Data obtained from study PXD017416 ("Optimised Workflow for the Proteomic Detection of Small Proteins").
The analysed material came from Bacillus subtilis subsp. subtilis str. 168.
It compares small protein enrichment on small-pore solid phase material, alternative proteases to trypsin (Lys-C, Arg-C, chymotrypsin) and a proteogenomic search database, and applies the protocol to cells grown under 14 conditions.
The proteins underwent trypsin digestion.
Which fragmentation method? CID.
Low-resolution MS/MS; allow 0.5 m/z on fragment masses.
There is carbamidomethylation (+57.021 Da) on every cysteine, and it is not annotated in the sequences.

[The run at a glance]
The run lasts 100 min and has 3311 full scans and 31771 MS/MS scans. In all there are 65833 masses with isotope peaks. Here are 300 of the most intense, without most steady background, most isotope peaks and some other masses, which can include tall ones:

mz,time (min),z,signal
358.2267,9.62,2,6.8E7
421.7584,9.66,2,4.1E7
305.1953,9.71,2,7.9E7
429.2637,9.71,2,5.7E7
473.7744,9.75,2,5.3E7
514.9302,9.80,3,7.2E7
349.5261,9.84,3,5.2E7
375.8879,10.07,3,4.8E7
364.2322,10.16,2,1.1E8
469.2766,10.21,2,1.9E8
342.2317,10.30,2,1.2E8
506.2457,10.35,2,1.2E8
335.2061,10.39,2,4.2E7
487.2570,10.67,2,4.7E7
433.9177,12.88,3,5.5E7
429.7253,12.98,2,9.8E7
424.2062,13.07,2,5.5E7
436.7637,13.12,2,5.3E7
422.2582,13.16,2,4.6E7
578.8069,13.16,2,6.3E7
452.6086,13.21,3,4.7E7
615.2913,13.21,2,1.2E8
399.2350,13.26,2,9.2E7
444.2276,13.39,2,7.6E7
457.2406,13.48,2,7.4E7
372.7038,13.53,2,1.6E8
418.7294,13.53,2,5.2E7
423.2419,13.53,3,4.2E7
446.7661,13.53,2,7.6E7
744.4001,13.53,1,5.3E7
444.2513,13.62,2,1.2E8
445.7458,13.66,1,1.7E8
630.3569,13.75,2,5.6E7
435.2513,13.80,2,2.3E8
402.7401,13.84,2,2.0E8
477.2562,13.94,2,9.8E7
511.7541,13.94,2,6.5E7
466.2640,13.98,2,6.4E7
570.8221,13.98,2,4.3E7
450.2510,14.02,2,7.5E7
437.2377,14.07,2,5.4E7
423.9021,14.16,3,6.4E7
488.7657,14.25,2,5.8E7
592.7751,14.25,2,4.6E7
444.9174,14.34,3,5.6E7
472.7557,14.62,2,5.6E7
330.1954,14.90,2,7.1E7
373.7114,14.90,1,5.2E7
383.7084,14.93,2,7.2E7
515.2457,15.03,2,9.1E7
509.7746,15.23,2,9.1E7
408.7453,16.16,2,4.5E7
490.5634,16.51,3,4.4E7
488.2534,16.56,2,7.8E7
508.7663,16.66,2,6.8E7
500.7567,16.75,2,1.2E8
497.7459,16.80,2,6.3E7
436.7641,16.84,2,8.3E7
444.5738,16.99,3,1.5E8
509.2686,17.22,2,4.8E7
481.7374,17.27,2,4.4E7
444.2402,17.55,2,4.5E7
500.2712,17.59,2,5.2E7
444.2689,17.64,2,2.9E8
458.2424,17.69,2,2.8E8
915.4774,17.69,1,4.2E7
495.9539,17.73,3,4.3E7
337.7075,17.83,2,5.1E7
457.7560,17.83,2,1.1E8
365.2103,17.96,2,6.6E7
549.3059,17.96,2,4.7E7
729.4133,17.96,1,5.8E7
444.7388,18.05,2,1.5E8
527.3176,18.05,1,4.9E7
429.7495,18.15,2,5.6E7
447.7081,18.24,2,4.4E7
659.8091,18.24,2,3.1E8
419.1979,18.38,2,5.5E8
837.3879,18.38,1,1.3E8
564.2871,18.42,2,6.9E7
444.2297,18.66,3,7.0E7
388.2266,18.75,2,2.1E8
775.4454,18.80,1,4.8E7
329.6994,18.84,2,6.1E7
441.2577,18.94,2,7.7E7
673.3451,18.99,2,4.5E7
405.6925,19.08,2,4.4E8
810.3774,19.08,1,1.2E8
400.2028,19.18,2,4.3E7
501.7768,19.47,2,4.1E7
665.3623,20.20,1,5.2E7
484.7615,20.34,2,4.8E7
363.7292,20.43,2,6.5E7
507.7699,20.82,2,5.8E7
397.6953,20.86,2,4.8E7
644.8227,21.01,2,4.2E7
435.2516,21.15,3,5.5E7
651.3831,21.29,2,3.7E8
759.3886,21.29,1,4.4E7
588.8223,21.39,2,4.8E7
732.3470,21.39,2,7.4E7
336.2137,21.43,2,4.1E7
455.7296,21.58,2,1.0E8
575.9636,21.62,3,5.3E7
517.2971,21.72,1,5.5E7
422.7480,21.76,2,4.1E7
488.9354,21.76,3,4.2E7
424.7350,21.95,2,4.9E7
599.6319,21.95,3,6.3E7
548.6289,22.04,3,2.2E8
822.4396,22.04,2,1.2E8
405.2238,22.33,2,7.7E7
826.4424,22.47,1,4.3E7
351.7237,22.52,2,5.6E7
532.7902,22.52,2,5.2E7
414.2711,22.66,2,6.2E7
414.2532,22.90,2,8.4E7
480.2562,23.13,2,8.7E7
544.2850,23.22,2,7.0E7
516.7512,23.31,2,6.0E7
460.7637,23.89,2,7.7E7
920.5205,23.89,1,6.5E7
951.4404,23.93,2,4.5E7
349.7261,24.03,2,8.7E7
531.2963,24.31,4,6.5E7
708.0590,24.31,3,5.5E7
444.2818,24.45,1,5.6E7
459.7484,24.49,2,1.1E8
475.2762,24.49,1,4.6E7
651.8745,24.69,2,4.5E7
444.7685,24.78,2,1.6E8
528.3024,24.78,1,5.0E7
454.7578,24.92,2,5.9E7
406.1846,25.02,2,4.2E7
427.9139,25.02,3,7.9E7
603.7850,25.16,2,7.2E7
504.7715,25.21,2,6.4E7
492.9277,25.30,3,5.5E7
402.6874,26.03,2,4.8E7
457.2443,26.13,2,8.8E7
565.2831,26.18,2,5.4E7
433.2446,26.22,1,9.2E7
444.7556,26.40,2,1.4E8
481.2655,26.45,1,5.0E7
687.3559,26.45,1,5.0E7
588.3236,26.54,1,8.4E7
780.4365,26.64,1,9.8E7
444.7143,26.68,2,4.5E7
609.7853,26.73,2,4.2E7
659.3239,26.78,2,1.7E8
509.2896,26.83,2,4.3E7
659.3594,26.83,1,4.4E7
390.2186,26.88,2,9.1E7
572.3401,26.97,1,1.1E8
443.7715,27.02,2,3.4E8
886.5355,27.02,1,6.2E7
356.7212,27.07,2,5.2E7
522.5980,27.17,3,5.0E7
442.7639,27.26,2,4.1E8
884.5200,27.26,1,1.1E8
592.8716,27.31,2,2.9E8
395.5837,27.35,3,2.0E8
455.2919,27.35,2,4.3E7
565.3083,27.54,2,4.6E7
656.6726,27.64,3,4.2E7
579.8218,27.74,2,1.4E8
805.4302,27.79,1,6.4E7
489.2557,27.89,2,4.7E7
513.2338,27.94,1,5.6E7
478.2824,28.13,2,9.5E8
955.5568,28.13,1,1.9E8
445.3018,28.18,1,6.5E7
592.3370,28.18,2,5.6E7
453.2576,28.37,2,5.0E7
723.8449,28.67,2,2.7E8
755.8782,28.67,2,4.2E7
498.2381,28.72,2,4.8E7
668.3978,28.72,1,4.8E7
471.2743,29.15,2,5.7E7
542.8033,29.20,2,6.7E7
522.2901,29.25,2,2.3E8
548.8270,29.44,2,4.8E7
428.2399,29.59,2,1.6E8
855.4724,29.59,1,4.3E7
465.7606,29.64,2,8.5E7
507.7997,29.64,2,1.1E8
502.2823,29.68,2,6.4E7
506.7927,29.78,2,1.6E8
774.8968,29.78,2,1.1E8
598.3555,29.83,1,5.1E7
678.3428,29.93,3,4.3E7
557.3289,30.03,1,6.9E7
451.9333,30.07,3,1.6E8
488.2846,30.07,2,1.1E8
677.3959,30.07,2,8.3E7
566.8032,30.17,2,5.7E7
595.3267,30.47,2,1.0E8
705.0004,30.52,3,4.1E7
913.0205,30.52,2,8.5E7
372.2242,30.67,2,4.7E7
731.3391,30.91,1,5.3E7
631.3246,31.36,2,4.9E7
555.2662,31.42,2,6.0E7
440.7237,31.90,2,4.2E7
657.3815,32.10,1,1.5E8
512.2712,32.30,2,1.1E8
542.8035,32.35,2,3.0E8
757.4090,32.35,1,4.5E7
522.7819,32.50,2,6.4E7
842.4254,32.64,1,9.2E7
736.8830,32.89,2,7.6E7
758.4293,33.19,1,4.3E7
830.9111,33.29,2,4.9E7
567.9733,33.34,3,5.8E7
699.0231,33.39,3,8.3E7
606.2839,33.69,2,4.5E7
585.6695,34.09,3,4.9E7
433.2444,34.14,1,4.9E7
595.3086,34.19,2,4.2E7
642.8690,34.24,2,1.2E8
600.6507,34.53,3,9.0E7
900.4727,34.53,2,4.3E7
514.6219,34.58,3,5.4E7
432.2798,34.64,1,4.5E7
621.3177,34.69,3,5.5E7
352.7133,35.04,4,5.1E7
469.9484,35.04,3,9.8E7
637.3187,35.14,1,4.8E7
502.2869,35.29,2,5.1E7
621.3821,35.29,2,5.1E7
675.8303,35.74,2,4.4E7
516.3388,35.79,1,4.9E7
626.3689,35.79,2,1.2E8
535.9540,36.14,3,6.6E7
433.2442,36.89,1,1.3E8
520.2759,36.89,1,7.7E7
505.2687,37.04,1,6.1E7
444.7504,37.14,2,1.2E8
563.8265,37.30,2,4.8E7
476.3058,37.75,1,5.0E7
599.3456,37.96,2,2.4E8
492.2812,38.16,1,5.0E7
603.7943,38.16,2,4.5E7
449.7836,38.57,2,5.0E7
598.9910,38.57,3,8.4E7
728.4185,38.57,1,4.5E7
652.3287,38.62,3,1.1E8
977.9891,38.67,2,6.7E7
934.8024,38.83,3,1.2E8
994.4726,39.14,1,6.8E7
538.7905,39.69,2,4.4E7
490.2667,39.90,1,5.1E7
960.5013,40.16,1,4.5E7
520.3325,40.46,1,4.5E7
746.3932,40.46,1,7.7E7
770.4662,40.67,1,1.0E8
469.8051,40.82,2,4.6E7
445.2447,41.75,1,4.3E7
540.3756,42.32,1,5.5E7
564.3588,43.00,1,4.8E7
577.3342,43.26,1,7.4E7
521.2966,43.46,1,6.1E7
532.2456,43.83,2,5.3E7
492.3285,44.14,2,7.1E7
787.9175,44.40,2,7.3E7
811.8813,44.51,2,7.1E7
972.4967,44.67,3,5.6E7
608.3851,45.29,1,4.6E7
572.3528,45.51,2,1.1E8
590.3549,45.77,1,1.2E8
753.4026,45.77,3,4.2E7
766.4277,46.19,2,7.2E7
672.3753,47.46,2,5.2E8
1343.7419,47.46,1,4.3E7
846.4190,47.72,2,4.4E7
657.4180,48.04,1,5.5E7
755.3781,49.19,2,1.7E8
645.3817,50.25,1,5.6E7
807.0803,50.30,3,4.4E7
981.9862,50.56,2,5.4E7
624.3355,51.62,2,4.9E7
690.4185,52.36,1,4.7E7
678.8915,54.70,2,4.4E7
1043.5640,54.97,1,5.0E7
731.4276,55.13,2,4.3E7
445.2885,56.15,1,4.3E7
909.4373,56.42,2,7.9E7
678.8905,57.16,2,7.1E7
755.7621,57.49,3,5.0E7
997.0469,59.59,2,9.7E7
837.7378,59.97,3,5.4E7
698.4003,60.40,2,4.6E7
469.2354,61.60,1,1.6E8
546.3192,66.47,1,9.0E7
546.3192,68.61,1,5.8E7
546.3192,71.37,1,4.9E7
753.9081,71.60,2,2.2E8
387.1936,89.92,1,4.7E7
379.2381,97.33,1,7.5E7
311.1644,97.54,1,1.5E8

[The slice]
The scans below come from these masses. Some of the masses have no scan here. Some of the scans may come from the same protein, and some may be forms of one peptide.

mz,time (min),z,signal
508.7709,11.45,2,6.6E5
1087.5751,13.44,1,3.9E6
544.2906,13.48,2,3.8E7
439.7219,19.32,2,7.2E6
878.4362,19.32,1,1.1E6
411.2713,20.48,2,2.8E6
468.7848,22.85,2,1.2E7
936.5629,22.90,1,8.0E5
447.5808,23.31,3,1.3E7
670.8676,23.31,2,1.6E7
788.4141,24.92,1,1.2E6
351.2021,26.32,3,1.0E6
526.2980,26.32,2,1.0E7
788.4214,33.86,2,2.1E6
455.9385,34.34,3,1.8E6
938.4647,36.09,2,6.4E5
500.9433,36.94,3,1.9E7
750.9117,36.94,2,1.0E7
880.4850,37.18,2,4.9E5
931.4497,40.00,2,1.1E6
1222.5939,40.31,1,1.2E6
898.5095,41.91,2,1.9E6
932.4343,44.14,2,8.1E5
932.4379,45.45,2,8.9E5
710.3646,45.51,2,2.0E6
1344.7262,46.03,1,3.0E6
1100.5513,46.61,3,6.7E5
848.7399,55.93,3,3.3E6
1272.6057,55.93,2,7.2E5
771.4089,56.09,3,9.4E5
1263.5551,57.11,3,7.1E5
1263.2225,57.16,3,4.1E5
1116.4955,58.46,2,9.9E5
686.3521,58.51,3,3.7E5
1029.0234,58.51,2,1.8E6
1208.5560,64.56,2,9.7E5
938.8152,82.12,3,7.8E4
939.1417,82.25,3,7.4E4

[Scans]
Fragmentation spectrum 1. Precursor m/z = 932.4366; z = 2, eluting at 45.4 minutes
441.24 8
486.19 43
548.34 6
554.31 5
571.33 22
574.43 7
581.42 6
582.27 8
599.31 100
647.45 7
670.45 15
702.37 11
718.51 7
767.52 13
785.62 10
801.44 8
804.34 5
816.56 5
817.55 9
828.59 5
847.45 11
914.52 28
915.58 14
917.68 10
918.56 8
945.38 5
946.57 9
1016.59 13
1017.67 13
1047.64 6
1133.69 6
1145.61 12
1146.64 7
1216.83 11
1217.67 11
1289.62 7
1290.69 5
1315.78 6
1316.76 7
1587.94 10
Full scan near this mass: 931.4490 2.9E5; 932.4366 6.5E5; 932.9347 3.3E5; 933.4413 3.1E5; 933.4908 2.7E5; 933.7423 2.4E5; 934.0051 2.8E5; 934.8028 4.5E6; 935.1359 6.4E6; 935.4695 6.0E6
Assignments: 574.43 is y5, 702.37 is y7, 817.55 is y8, 946.57 is y9, 1017.67 is y10, 1217.67 is y12, 1316.76 is y13, 548.34 is b5, 647.45 is b6, 718.51 is b7, 847.45 is b8, 918.56 is b9, 1047.64 is b10, 1290.69 is b13, 1145.61 is b11-NH3
Match: N[Deamidated]GFEVVAEAEN[Deamidated]GAQAVEK
Est. probability: 80%
Close rivals: N[Deamidated]GFEVVAEAENGAQAVEK via the M+1 peak - 5%; something else - 15%
Either deamidation, or the instrument picked a heavier isotope.

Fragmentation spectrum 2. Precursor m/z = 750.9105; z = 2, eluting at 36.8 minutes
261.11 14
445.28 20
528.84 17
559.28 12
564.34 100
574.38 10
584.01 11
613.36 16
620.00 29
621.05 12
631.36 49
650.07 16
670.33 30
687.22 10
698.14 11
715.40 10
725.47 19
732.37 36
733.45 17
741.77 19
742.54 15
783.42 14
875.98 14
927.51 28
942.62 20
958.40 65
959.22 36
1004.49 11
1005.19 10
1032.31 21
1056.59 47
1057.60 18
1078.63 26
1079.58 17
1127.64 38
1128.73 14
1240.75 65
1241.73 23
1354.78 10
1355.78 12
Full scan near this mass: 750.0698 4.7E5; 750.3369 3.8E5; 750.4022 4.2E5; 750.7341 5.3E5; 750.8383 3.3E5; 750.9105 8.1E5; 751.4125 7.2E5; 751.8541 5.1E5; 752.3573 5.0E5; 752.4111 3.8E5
Assignments: 261.11 is y2, 445.28 is y4, 574.38 is y5, 942.62 is y8, 1057.60 is y9, 559.28 is b5, 715.40 is b6, 927.51 is b8, 1056.59 is b9, 528.84 is b9(2+), 1127.64 is b10, 564.34 is b10(2+), 1240.75 is b11, 1354.78 is b12, 620.00 is y11-H2O(2+), 741.77 is prec-H2O(2+), 1241.73 is b11 13C
Match: PFQADRVLEAINK
Est. probability: 99%

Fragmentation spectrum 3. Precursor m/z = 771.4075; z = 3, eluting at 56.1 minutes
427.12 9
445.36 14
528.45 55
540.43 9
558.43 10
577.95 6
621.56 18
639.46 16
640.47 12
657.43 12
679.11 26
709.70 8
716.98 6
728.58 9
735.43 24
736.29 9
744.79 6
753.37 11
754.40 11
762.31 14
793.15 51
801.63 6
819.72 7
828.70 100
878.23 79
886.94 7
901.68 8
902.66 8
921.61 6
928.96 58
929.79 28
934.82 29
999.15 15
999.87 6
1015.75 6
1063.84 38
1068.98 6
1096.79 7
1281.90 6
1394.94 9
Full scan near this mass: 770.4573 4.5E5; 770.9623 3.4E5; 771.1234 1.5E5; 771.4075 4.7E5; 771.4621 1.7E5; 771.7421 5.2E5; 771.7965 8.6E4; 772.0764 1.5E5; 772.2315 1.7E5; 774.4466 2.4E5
Assignments: 528.45 is y9(2+), 577.95 is y10(2+), 621.56 is y11(2+), 679.11 is y12(2+), 735.43 is y13(2+), 793.15 is y14(2+), 828.70 is y15(2+), 878.23 is y16(2+), 934.82 is y17(2+), 999.15 is y18(2+), 1063.84 is y19(2+), 709.70 is y19(3+), 445.36 is b4, 558.43 is b5, 657.43 is b6, 728.58 is b7, 819.72 is y15-H2O(2+), 540.43 is b5-H2O, 639.46 is b6-H2O
Match: SVEELVADLDSVPENIRTAVR
Est. probability: 99%

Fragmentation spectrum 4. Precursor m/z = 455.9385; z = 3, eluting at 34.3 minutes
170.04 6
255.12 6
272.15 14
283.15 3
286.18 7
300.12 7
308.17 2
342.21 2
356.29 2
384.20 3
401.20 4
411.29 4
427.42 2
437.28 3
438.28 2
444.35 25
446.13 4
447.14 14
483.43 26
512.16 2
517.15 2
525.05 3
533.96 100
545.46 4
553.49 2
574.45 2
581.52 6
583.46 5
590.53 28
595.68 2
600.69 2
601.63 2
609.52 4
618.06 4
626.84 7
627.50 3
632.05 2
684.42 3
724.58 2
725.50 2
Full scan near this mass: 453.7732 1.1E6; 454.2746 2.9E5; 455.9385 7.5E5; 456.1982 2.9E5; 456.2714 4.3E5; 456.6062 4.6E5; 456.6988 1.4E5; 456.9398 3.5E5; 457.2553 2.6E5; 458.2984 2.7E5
Assignments: 483.43 is y9(2+), 533.96 is y10(2+), 590.53 is y11(2+), 300.12 is b2, 401.20 is b3, 411.29 is y4-H2O, 272.15 is a2
Match: WITPLGRLGQPK
Est. probability: 90%

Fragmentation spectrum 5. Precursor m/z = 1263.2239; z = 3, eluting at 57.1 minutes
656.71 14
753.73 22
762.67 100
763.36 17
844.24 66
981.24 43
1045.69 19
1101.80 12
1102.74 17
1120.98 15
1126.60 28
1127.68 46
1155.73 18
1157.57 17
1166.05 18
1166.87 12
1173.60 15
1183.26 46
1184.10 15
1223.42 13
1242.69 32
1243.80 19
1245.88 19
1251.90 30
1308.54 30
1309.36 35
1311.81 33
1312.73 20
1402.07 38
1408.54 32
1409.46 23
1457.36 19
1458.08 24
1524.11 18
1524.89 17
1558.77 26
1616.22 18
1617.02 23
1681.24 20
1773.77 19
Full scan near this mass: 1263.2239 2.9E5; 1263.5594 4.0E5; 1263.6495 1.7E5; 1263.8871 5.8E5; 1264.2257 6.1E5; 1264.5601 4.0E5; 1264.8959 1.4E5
Assignments: 1126.60 is y10, 1311.81 is y12, 762.67 is y14(2+), 844.24 is y15(2+), 1101.80 is y20(2+), 1223.42 is y22(2+), 1251.90 is y23(2+), 1308.54 is y24(2+), 1173.60 is b9, 1242.69 is y23-H2O(2+), 1312.73 is y12 13C
Match: EIWEDGEQWIGDQLETTAYPN[Deamidated]GKPDLSEGEQHD
Est. probability: 55%
Close rivals: EIWEDGEQWIGDQLETTAYPNGKPDLSEGEQ[Deamidated]HD - 15%; something else - 30%
The site of the modification is ambiguous.

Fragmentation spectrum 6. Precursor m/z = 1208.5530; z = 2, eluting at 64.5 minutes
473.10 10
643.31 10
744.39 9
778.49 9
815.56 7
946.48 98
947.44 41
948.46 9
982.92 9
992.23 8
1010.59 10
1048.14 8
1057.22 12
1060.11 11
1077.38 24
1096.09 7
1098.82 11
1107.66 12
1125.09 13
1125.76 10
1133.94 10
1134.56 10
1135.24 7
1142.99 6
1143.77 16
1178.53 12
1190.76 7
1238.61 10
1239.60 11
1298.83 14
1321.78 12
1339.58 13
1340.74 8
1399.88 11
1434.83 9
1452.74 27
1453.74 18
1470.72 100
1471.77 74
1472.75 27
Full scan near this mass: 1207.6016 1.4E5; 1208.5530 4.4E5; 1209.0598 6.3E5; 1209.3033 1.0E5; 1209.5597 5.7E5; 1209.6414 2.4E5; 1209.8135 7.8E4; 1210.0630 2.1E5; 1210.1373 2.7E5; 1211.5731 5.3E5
Assignments: 946.48 is y9, 1077.38 is y10, 1178.53 is y11, 778.49 is b7, 1010.59 is b9, 1238.61 is b11, 1339.58 is b12, 1470.72 is b13, 1057.22 is b19(2+), 1142.99 is b21(2+), 1135.24 is y21-H2O(2+), 1452.74 is b13-H2O, 1048.14 is b19-H2O(2+), 1107.66 is b20(2+) or b10-H2O, 947.44 is y9 13C, 1340.74 is b12 13C, 1453.74 is b13-H2O 13C, 1471.77 is b13 13C
Match: EHSPDLVTMDITMPEMDGITAL
Est. probability: 90%

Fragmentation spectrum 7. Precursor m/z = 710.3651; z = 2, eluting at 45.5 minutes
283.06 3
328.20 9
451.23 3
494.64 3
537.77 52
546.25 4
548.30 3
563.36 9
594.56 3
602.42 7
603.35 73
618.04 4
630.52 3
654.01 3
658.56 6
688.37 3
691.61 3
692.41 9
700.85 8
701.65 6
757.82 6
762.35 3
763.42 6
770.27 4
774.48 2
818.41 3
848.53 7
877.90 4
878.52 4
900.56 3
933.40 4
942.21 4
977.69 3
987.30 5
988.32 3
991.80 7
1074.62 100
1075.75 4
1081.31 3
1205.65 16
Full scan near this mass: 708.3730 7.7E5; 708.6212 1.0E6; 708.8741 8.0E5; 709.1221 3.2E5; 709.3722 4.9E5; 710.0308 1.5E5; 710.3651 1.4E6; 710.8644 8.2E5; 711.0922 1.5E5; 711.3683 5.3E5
Assignments: 602.42 is y6, 848.53 is y8, 977.69 is y9, 1074.62 is y10, 537.77 is y10(2+), 1205.65 is y11, 603.35 is y11(2+), 654.01 is y12(2+), 818.41 is b7, 328.20 is b3-H2O, 1075.75 is y10 13C
Match: ITMPEMDGITALK
Est. probability: 99%

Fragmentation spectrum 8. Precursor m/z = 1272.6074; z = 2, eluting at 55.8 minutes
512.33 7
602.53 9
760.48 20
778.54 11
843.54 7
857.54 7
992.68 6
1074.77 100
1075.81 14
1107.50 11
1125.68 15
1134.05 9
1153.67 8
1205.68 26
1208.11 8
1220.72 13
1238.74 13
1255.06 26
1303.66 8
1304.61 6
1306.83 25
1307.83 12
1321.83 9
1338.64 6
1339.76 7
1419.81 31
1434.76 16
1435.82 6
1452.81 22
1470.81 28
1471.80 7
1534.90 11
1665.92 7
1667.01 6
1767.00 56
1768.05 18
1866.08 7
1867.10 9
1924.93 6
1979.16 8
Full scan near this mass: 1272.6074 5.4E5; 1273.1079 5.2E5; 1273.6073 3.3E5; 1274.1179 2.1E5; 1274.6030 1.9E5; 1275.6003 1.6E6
Compared with scan 6, this peptide measures about 128.11 Da heavier. Recurring here: scan 6's b7, b11, b12 and b13. Shifted by that mass: scan 6's y9 to 1074.77 (y10 here), y10 to 1205.68 (y11 here), y11 to 1306.83 (y12 here).
Assignments: 602.53 is y6, 1074.77 is y10, 1205.68 is y11, 1306.83 is y12, 1419.81 is y13, 1534.90 is y14, 1665.92 is y15, 1767.00 is y16, 1866.08 is y17, 1979.16 is y18, 1208.11 is y22(2+), 778.54 is b7, 1125.68 is b10, 1238.74 is b11, 1339.76 is b12, 1470.81 is b13, 760.48 is b7-H2O, 992.68 is b9-H2O, 1220.72 is b11-H2O, 1321.83 is b12-H2O, 1452.81 is b13-H2O, 1924.93 is b17-H2O, 1107.50 is b10-H2O or b20(2+), 1075.81 is y10 13C, 1307.83 is y12 13C, 1471.80 is b13 13C, 1667.01 is y15 13C, 1768.05 is y16 13C, 1867.10 is y17 13C
Match: EHSPDLVTMDITMPEMDGITALK
Est. probability: 99%

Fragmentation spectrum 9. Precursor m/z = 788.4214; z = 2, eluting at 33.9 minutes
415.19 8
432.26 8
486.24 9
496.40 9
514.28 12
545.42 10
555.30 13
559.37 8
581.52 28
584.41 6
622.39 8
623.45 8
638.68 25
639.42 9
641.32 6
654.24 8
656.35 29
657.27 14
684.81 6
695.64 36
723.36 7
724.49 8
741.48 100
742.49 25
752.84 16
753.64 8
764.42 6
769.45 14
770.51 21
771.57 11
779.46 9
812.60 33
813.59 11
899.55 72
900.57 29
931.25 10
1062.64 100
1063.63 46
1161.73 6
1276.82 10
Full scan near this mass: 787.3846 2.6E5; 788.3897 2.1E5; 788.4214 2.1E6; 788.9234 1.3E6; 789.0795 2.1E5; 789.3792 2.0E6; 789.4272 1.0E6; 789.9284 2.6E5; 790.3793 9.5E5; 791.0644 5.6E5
Assignments: 432.26 is y3, 545.42 is y4, 741.48 is y6, 812.60 is y7, 899.55 is y8, 1062.64 is y9, 1161.73 is y10, 581.52 is y10(2+), 1276.82 is y11, 695.64 is y12(2+), 415.19 is b4, 514.28 is b5, 764.42 is b7, 723.36 is y6-H2O, 724.49 is y6-NH3, 496.40 is b5-H2O, 486.24 is a5, 779.46 is prec-H2O(2+), 742.49 is y6 13C, 813.59 is y7 13C, 900.57 is y8 13C, 1063.63 is y9 13C
Match: GEIDVYSAPVLREK
Est. probability: 99%

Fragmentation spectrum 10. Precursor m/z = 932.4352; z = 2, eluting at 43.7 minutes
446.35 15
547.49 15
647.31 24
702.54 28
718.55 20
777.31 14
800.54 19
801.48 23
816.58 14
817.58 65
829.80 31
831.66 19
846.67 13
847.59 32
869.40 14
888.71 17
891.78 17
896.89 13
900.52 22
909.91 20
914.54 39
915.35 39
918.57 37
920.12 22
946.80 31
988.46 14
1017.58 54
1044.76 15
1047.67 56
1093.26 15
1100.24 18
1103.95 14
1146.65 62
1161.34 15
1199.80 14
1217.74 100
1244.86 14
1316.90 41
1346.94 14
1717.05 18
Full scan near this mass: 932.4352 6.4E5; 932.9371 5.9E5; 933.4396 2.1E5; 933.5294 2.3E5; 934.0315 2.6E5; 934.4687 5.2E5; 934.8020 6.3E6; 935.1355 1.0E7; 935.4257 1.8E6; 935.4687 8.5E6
Assignments: 446.35 is y4, 702.54 is y7, 817.58 is y8, 946.80 is y9, 1017.58 is y10, 1146.65 is y11, 1217.74 is y12, 1316.90 is y13, 846.67 is y16(2+), 718.55 is b7, 847.59 is b8, 918.57 is b9, 1047.67 is b10, 800.54 is y8-NH3, 1199.80 is y12-H2O, 900.52 is b9-H2O
Match: N[Deamidated]GFEVVAEAEN[Deamidated]GAQAVEK
Est. probability: 85%
Close rivals: N[Deamidated]GFEVVAEAENGAQ[Deamidated]AVEK - 10%
The site of the modification is ambiguous.

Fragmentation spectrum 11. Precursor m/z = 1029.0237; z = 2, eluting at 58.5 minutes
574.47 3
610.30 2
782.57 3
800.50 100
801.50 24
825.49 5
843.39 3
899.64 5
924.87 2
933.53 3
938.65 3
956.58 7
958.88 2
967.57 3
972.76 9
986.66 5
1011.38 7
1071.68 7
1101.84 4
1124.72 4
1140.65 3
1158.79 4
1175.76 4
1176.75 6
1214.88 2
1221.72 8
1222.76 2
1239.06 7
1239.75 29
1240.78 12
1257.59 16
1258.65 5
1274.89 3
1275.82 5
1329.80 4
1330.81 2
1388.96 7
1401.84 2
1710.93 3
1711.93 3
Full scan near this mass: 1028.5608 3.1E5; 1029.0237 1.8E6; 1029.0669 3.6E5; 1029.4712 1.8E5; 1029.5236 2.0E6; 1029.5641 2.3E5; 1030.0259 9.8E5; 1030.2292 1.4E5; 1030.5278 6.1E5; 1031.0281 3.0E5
Assignments: 574.47 is y5, 800.50 is y7, 899.64 is y8, 986.66 is y9, 1214.88 is y11, 1329.80 is y12, 843.39 is b8, 956.58 is b9, 1071.68 is b10, 1158.79 is b11, 1257.59 is b12, 1710.93 is b16, 782.57 is y7-H2O, 825.49 is b8-H2O, 938.65 is b9-H2O, 1140.65 is b11-H2O, 1239.75 is b12-H2O, 801.50 is y7 13C, 1240.78 is b12-H2O 13C, 1258.65 is b12 13C, 1330.81 is y12 13C, 1711.93 is b16 13C
Match: SVEELVADLDSVPENIRTA
Est. probability: 99%

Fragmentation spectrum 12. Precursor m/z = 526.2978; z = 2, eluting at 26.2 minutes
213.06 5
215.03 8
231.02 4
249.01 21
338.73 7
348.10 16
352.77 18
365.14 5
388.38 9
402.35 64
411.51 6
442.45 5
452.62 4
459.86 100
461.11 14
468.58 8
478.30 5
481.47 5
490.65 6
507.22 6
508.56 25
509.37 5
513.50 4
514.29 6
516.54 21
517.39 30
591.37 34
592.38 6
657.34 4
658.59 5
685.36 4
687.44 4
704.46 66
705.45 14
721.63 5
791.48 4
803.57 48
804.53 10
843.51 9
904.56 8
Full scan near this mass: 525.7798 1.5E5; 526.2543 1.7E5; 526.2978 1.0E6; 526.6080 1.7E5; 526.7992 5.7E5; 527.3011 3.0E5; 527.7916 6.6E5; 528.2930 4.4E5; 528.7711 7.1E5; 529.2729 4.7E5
Assignments: 249.01 is y2, 348.10 is y3, 461.11 is y4, 843.51 is y7, 365.14 is b3, 478.30 is b4, 591.37 is b5, 704.46 is b6, 352.77 is b6(2+), 803.57 is b7, 402.35 is b7(2+), 459.86 is b8(2+), 231.02 is y2-H2O, 517.39 is prec-H2O(2+), 592.38 is b5 13C, 705.45 is b6 13C, 804.53 is b7 13C
Match: AHRILIVDD
Est. probability: 99%

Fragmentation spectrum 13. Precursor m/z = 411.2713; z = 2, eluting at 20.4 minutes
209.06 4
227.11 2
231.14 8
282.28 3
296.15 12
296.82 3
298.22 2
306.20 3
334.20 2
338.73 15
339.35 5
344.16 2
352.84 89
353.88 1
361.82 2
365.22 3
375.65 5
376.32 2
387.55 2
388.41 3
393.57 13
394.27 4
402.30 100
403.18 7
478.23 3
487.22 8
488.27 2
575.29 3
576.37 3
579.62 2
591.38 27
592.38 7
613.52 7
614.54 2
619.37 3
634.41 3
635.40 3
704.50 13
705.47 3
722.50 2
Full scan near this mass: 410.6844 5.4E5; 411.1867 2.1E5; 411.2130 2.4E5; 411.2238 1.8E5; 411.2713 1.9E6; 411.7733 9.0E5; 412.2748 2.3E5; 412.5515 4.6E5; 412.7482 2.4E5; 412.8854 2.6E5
Relative to scan 12, this peptide measures about 230.05 Da lighter. Recurring here: that scan's b3, b4, b5, b6 and b6(2+). Moved by the same mass: that scan's y4 to 231.14 (y2 here), y7 to 613.52 (y5 here).
Assignments: 231.14 is y2, 613.52 is y5, 209.06 is b2, 365.22 is b3, 478.23 is b4, 591.38 is b5, 296.15 is b5(2+), 704.50 is b6, 352.84 is b6(2+), 402.30 is prec-H2O(2+), 592.38 is b5 13C, 614.54 is y5 13C, 705.47 is b6 13C
Match: AHRILIV
Est. probability: 99%

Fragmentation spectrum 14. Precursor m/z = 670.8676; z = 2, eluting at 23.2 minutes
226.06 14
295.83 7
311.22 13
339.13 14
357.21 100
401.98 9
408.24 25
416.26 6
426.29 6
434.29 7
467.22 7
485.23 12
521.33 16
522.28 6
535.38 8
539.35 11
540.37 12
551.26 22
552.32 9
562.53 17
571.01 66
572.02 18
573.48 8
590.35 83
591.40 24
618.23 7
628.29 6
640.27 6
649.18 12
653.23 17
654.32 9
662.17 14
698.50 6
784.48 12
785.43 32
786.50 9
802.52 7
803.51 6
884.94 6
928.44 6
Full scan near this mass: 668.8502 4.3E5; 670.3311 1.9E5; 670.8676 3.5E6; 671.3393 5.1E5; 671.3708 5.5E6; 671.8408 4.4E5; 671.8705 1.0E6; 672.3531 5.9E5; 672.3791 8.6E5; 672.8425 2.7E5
Assignments: 590.35 is y5, 802.52 is y7, 401.98 is y7(2+), 571.01 is y11(2+), 426.29 is b5, 539.35 is b6, 784.48 is y7-H2O, 785.43 is y7-NH3, 408.24 is b5-H2O, 521.33 is b6-H2O, 662.17 is prec-H2O(2+), 591.40 is y5 13C, 786.50 is y7-NH3 13C
Match: SLPAGIPDGTTRR
Est. probability: 90%

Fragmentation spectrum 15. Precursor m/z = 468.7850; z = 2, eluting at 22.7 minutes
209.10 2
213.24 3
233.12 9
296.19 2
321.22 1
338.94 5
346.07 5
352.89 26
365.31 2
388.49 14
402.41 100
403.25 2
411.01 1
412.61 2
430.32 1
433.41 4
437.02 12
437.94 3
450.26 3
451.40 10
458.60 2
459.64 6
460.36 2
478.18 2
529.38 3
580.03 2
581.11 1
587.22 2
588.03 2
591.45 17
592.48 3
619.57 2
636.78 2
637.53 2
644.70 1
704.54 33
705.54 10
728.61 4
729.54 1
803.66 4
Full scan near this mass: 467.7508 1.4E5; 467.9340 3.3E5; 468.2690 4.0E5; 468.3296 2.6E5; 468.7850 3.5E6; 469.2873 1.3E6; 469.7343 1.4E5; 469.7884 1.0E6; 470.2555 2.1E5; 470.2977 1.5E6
Compared with scan 12, this peptide measures about 115.03 Da lighter. The peaks in common include that scan's b3, b5, b6, b6(2+), b7 and b7(2+). Moved by the same mass: that scan's y3 to 233.12 (y2 here), y7 to 728.61 (y6 here).
Assignments: 233.12 is y2, 728.61 is y6, 433.41 is y7(2+), 365.31 is b3, 591.45 is b5, 704.54 is b6, 352.89 is b6(2+), 803.66 is b7, 402.41 is b7(2+), 592.48 is b5 13C, 705.54 is b6 13C, 729.54 is y6 13C
Match: AHRILIVD
Est. probability: 99%

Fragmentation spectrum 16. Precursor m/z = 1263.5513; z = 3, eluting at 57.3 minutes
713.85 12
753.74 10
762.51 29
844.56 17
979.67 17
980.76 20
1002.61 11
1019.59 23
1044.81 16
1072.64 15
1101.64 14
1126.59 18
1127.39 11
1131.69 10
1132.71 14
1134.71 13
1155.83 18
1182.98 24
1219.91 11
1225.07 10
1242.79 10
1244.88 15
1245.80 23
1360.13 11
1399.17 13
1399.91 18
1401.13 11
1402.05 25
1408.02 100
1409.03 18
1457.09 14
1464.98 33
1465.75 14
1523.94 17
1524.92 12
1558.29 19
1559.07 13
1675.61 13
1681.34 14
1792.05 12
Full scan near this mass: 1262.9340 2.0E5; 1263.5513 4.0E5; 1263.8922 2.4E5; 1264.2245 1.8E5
Assignments: 1126.59 is y10, 713.85 is y13(2+), 762.51 is y14(2+), 980.76 is y18(2+), 1044.81 is y19(2+), 1101.64 is y20(2+), 1464.98 is y26(2+), 1558.29 is y28(2+), 1242.79 is y23-H2O(2+)
Match: EIWEDGEQWIGDQLETTAYPN[Deamidated]GKPDLSEGEQHD via the M+1 peak
Est. probability: 45%
Close rivals: EIWEDGEQ[Deamidated]WIGDQLETTAYPN[Deamidated]GKPDLSEGEQHD - 10%; EIWEDGEQWIGDQLETTAYPNGKPDLSEGEQ[Deamidated]HD via the M+1 peak - 5%; EIWEDGEQWIGDQ[Deamidated]LETTAYPN[Deamidated]GKPDLSEGEQHD - 5%; something else - 35%

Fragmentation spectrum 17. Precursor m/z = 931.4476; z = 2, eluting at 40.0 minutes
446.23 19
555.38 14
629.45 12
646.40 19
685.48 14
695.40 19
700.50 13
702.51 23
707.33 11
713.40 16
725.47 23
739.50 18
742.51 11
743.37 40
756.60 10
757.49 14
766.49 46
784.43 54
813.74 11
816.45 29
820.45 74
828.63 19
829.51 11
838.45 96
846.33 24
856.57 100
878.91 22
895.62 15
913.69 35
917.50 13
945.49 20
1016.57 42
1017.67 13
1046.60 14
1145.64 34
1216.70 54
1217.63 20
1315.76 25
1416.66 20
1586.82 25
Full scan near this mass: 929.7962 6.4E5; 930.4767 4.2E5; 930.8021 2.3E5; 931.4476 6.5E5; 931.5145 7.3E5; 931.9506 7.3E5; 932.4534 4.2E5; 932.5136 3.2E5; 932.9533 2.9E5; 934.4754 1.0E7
Assignments: 446.23 is y4, 702.51 is y7, 816.45 is y8, 945.49 is y9, 1016.57 is y10, 1145.64 is y11, 1216.70 is y12, 1315.76 is y13, 646.40 is b6, 917.50 is b9, 1046.60 is b10, 1217.63 is b12, 1416.66 is b14, 1586.82 is b16, 685.48 is y7-NH3, 629.45 is b6-NH3, 700.50 is b7-NH3, 846.33 is b8 or y16(2+), 1017.67 is y10 13C
Match: NGFEVVAEAENGAQAVEK
Est. probability: 99%

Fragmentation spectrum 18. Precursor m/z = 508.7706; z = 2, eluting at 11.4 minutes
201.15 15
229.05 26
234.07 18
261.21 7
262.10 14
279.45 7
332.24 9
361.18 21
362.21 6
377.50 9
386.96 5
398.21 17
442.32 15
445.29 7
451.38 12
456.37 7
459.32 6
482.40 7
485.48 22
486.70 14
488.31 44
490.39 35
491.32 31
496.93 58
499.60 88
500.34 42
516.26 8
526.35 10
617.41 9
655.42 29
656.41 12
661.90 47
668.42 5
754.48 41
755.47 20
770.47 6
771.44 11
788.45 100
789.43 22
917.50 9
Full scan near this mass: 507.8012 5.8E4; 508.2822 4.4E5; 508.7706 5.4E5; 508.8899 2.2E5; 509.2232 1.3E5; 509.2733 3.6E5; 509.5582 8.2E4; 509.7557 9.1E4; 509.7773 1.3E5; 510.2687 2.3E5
Assignments: 261.21 is y2, 332.24 is y3, 445.29 is y4, 516.26 is y5, 617.41 is y6, 788.45 is y8, 917.50 is y9, 459.32 is y9(2+), 229.05 is b2, 770.47 is y8-H2O, 771.44 is y8-NH3, 668.42 is b7-NH3, 201.15 is a2, 499.60 is prec-H2O(2+), 789.43 is y8 13C
Match: VEGNTALANK
Est. probability: 99%

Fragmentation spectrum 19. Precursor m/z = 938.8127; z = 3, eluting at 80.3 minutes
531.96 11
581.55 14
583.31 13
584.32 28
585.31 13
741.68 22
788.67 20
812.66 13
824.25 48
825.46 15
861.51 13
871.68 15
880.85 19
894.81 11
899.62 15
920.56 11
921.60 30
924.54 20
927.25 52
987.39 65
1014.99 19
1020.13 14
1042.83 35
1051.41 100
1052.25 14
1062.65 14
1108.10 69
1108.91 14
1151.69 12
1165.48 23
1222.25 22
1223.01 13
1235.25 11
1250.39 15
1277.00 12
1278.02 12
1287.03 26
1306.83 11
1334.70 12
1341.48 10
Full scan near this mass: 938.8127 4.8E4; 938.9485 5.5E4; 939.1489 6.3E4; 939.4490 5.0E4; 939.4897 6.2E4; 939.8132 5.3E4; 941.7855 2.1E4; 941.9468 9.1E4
Compared with scan 9, the neutral mass is about 1238.59 Da heavier. Shared peaks include that scan's y6, y7, y8, y9 and y11.
Assignments: 741.68 is y6, 812.66 is y7, 899.62 is y8, 1062.65 is y9, 531.96 is y9(2+), 1277.00 is y11, 788.67 is y14(2+), 824.25 is y15(2+), 880.85 is y16(2+), 987.39 is y18(2+), 1051.41 is y19(2+), 1108.10 is y20(2+), 1165.48 is y21(2+), 1222.25 is y22(2+), 1287.03 is y23(2+), 871.68 is y16-H2O(2+), 583.31 is b5-H2O, 584.32 is b5-NH3, 924.54 is b8-NH3, 1151.69 is b10-NH3, 581.55 is y10(2+) or y16-H2O(3+), 1334.70 is b24(2+) or y24-H2O(2+), 585.31 is b5-NH3 13C, 1278.02 is y11 13C
Match: QNENDIQVNIAGEIDVYSAPVLREK
Est. probability: 99%

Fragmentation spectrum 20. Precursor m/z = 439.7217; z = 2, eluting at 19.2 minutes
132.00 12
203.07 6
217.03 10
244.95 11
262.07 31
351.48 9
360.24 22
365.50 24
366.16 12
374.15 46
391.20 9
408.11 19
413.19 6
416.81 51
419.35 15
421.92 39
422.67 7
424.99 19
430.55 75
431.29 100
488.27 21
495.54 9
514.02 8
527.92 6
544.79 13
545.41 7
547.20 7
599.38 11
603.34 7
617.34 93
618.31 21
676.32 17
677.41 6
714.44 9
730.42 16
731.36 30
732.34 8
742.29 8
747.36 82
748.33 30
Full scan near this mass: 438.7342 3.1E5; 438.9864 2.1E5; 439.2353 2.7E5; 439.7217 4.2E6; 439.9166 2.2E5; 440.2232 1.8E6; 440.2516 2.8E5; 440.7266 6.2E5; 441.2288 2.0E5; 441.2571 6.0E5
Assignments: 132.00 is y1, 203.07 is y2, 488.27 is y4, 617.34 is y5, 731.36 is y6, 366.16 is y6(2+), 262.07 is b2, 391.20 is b3, 547.20 is b4, 676.32 is b5, 747.36 is b6, 244.95 is b2-NH3 or y4(2+), 374.15 is b3-NH3 or b6(2+), 430.55 is prec-H2O(2+), 618.31 is y5 13C, 677.41 is b5 13C, 732.34 is y6 13C, 748.33 is b6 13C
Match: FNEREAL
Est. probability: 99%

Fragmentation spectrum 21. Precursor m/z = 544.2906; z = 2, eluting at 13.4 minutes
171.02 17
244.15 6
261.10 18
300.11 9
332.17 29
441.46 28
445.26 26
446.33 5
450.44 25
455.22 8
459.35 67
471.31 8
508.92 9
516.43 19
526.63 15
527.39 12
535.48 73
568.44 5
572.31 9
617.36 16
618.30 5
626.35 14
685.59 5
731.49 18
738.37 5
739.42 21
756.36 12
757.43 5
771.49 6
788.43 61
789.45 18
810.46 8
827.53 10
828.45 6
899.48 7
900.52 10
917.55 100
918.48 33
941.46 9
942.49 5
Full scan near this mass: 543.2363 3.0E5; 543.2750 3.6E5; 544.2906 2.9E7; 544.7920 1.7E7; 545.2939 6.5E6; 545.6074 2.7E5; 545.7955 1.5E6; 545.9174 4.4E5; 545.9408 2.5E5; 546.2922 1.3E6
Compared with scan 18, this peptide measures about 71.04 Da heavier. Recurring here: that scan's y2, y3, y4, y5, y6, y8, y9 and y9(2+). Shifted by that mass: scan 18's b2 to 300.11 (b3 here).
Assignments: 261.10 is y2, 332.17 is y3, 445.26 is y4, 516.43 is y5, 617.36 is y6, 731.49 is y7, 788.43 is y8, 917.55 is y9, 459.35 is y9(2+), 508.92 is y10(2+), 171.02 is b2, 300.11 is b3, 471.31 is b5, 572.31 is b6, 756.36 is b8, 827.53 is b9, 941.46 is b10, 244.15 is y2-NH3, 771.49 is y8-NH3, 899.48 is y9-H2O, 900.52 is y9-NH3, 450.44 is y9-H2O(2+), 626.35 is b7-NH3, 738.37 is b8-H2O, 739.42 is b8-NH3, 810.46 is b9-NH3, 535.48 is prec-H2O(2+), 446.33 is y4 13C, 618.30 is y6 13C, 757.43 is b8 13C, 789.45 is y8 13C, 828.45 is b9 13C, 918.48 is y9 13C, 942.49 is b10 13C
Match: AVEGNTALANK
Est. probability: 99%

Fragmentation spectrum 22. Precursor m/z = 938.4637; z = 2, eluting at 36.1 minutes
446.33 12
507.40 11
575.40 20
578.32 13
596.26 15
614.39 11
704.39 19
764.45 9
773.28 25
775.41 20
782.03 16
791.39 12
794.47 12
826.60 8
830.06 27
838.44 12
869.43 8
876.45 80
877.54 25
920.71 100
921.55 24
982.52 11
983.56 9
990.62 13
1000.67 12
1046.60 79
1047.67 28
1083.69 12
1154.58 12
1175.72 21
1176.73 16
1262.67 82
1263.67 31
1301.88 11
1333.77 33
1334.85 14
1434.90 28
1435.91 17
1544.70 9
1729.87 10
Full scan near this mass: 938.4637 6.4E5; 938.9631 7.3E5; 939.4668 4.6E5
Assignments: 446.33 is y4, 575.40 is y5, 704.39 is y6, 775.41 is y7, 876.45 is y8, 1046.60 is y10, 1175.72 is y11, 1262.67 is y12, 1333.77 is y13, 1434.90 is y14, 782.03 is y15(2+), 838.44 is y16(2+), 614.39 is b6, 1000.67 is b10, 1729.87 is b17, 596.26 is b6-H2O, 869.43 is b9-H2O, 982.52 is b10-H2O, 1154.58 is b12-H2O, 877.54 is y8 13C, 1047.67 is y10 13C, 1176.73 is y11 13C, 1263.67 is y12 13C, 1334.85 is y13 13C, 1435.91 is y14 13C
Match: EALQTASEGLTAEELGEK
Est. probability: 99%

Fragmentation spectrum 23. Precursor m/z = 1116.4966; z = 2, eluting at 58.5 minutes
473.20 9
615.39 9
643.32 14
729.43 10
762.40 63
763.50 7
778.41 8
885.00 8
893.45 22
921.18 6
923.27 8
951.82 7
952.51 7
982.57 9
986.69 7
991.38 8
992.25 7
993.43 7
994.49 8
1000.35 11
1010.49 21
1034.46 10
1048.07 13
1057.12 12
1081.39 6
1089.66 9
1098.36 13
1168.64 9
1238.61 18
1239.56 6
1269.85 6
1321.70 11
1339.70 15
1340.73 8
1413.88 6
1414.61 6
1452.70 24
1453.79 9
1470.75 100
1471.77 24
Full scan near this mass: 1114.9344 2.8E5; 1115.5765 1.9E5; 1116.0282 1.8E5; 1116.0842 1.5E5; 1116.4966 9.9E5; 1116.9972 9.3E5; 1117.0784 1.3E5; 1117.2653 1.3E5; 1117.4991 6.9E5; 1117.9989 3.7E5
Against scan 6, this peptide measures about 184.11 Da lighter. Shared peaks include scan 6's b7, b9, b11, b12, b13 and b19(2+). Shifted by that mass: that scan's y9 to 762.40 (y7 here), y10 to 893.45 (y8 here), y11 to 994.49 (y9 here).
Assignments: 762.40 is y7, 893.45 is y8, 994.49 is y9, 778.41 is b7, 1010.49 is b9, 1238.61 is b11, 1339.70 is b12, 1470.75 is b13, 1057.12 is b19(2+), 1321.70 is b12-H2O, 1452.70 is b13-H2O, 982.57 is a9, 763.50 is y7 13C, 1239.56 is b11 13C, 1340.73 is b12 13C, 1453.79 is b13-H2O 13C, 1471.77 is b13 13C
Match: EHSPDLVTMDITMPEMDGIT
Est. probability: 90%

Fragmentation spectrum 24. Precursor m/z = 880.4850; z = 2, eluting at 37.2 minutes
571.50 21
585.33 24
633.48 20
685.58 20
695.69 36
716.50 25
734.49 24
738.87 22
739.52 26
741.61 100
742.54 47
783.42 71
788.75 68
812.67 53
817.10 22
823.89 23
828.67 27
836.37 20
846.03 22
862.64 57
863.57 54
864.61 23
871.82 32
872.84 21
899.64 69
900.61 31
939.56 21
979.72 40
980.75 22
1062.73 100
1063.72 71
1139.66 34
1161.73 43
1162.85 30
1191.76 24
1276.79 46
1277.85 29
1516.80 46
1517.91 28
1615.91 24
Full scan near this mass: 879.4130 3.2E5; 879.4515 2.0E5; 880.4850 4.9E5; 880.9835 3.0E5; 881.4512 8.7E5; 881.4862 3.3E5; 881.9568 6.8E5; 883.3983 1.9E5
Relative to scan 9, the neutral mass is about 184.13 Da heavier. The peaks in common include that scan's y6, y7, y8, y9, y10, y11 and y12(2+).
Assignments: 741.61 is y6, 812.67 is y7, 899.64 is y8, 1062.73 is y9, 1161.73 is y10, 1276.79 is y11, 695.69 is y12(2+), 788.75 is y14(2+), 571.50 is a6, 871.82 is prec-H2O(2+), 742.54 is y6 13C, 900.61 is y8 13C, 1063.72 is y9 13C, 1162.85 is y10 13C, 1277.85 is y11 13C
Match: IAGEIDVYSAPVLREK
Est. probability: 99%

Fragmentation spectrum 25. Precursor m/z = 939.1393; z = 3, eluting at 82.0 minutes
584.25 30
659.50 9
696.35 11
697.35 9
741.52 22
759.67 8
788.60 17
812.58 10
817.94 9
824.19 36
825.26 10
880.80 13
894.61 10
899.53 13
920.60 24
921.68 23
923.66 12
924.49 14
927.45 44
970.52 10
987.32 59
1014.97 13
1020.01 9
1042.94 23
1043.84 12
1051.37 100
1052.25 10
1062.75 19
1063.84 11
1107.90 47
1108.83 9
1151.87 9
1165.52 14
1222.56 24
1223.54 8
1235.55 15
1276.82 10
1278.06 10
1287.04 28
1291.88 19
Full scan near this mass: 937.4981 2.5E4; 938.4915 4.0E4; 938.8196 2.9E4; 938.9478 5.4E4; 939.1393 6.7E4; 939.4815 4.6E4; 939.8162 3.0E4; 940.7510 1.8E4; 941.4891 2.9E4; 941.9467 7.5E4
Against scan 19, this peptide measures about 0.98 Da heavier. Shared peaks include scan 19's y11, y14(2+), y15(2+), y16(2+), y18(2+), y19(2+), y20(2+) and y21(2+).
Assignments: 741.52 is y6, 812.58 is y7, 899.53 is y8, 1062.75 is y9, 1276.82 is y11, 788.60 is y14(2+), 824.19 is y15(2+), 880.80 is y16(2+), 987.32 is y18(2+), 1051.37 is y19(2+), 1107.90 is y20(2+), 1165.52 is y21(2+), 584.25 is b5-NH3, 696.35 is b6-H2O, 924.49 is b8-NH3, 1222.56 is b11-H2O or y22(2+), 1063.84 is y9 13C
Match: QNENDIQVN[Deamidated]IAGEIDVYSAPVLREK
Est. probability: 60%
Close rivals: QNENDIQ[Deamidated]VNIAGEIDVYSAPVLREK - 20%; something else - 20%
The site of the modification is ambiguous.

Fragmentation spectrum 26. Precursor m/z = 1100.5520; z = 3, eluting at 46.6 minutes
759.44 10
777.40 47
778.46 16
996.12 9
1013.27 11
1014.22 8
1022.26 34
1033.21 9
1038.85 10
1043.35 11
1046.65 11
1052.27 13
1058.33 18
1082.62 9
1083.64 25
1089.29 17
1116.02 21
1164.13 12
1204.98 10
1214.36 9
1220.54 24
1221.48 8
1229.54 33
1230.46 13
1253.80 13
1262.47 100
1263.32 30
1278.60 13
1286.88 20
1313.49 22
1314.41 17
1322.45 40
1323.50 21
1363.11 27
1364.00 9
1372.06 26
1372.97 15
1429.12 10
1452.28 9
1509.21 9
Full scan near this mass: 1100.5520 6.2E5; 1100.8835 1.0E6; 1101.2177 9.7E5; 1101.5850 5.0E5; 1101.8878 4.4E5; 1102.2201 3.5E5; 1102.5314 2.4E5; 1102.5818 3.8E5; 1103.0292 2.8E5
Assignments: 777.40 is y8, 1022.26 is y19(2+), 1116.02 is y21(2+), 1229.54 is y23(2+), 1286.88 is y24(2+), 1322.45 is y25(2+), 1372.06 is y26(2+), 1038.85 is y29(3+), 1204.98 is b22(2+), 1262.47 is b23(2+), 1509.21 is b29(2+), 778.46 is y8 13C
Match: SVEELVADLNSVPEN[Deamidated]IRTAVRNN[Deamidated]GGGHANHK
Est. probability: 25%
Close rivals: SVEELVADLN[Deamidated]SVPENIRTAVRNN[Deamidated]GGGHANHK - 25%; SVEELVADLNSVPENIRTAVRN[Deamidated]N[Deamidated]GGGHANHK - 15%; SVEELVADLNSVPENIR[Deamidated]TAVRNN[Deamidated]GGGHANHK - 5%; something else - 30%
The site of the modification is ambiguous.

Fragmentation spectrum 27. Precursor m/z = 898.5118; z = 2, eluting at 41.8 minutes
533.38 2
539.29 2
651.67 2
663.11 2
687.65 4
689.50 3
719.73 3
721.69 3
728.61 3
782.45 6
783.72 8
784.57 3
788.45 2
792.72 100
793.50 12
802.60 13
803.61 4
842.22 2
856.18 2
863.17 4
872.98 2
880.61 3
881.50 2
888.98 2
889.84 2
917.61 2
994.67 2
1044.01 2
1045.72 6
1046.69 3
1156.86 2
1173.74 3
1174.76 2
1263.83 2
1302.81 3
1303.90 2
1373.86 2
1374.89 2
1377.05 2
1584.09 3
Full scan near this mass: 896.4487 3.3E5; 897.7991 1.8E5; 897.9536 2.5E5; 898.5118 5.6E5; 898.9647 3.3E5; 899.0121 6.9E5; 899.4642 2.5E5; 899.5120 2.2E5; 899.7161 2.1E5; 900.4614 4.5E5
Assignments: 533.38 is y4, 689.50 is y5, 802.60 is y6, 917.61 is y7, 1045.72 is y9, 1173.74 is y10, 1302.81 is y11, 1373.86 is y12, 687.65 is y12(2+), 1584.09 is y14, 792.72 is y14(2+), 842.22 is y15(2+), 994.67 is b10, 1263.83 is b12, 783.72 is y14-H2O(2+), 803.61 is y6 13C, 1046.69 is y9 13C, 1174.76 is y10 13C, 1303.90 is y11 13C, 1374.89 is y12 13C
Match: LVPLAEQGADLRICLK
Est. probability: 99%

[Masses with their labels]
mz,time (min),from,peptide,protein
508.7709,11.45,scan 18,VEGNTALANK,sodA
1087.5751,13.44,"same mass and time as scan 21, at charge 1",AVEGNTALANK,sodA
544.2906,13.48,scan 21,AVEGNTALANK,sodA
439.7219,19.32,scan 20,FNEREAL,rok
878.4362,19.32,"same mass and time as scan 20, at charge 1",FNEREAL,rok
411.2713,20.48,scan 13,AHRILIV,cheY
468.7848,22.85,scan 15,AHRILIVD,cheY
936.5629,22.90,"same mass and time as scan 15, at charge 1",AHRILIVD,cheY
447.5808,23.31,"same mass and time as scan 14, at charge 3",SLPAGIPDGTTRR,rok
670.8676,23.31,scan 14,SLPAGIPDGTTRR,rok
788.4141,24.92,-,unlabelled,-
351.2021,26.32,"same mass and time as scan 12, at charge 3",AHRILIVDD,cheY
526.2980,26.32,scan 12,AHRILIVDD,cheY
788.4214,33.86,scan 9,GEIDVYSAPVLREK,rsbV
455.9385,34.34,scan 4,WITPLGRLGQPK,yxbG
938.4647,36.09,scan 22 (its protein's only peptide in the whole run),EALQTASEGLTAEELGEK,citT (rests on one peptide)
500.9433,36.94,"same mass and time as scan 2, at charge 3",PFQADRVLEAINK,cheY
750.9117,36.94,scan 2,PFQADRVLEAINK,cheY
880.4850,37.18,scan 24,IAGEIDVYSAPVLREK,rsbV
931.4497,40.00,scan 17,NGFEVVAEAENGAQAVEK,cheY
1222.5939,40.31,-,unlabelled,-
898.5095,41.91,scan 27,LVPLAEQGADLRICLK,rsbV
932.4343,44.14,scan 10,N[Deamidated]GFEVVAEAEN[Deamidated]GAQAVEK (site uncertain),cheY
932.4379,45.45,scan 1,N[Deamidated]GFEVVAEAEN[Deamidated]GAQAVEK (uncertain),cheY
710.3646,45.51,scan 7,ITMPEMDGITALK,cheY
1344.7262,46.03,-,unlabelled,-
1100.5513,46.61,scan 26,SVEELVADLNSVPEN[Deamidated]IRTAVRNN[Deamidated]GGGHANHK (only a guess),"a variant or close relative of sodA, if the peptide is right"
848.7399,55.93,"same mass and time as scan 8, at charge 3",EHSPDLVTMDITMPEMDGITALK,cheY
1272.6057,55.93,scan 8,EHSPDLVTMDITMPEMDGITALK,cheY
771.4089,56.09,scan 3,SVEELVADLDSVPENIRTAVR,sodA
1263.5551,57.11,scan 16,EIWEDGEQWIGDQLETTAYPN[Deamidated]GKPDLSEGEQHD via the M+1 peak (only a guess),"moaE, if the peptide is right"
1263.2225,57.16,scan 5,EIWEDGEQWIGDQLETTAYPN[Deamidated]GKPDLSEGEQHD (uncertain),"moaE, if the peptide is right"
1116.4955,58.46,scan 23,EHSPDLVTMDITMPEMDGIT,cheY
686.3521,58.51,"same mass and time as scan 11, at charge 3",SVEELVADLDSVPENIRTA,sodA
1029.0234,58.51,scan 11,SVEELVADLDSVPENIRTA,sodA
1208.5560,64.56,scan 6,EHSPDLVTMDITMPEMDGITAL,cheY
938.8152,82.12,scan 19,QNENDIQVNIAGEIDVYSAPVLREK,rsbV
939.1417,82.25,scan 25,QNENDIQVN[Deamidated]IAGEIDVYSAPVLREK (site uncertain),rsbV

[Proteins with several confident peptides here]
- Scans 1, 2, 6, 7, 8, 10, 12, 13, 15, 17 and 23: 9 peptides of Chemotaxis protein CheY (cheY, P24072). These scans cover residues 2-10, 25-42, 45-67 and 105-117 of its 120 residues.
- Scans 3, 11, 18 and 21: 4 peptides of Superoxide dismutase [Mn] (sodA, P54375). These scans cover residues 42-73 of its 202 residues. Scan 26 may belong here too.
- Scans 9, 19, 24, 25 and 27: 4 peptides of Anti-sigma-B factor antagonist (rsbV, P17903). These scans cover residues 9-49 of its 109 residues.
- Scans 14 and 20: 2 peptides of Repressor Rok (rok, O34857). These scans cover residues 2-8 and 94-106 of its 191 residues.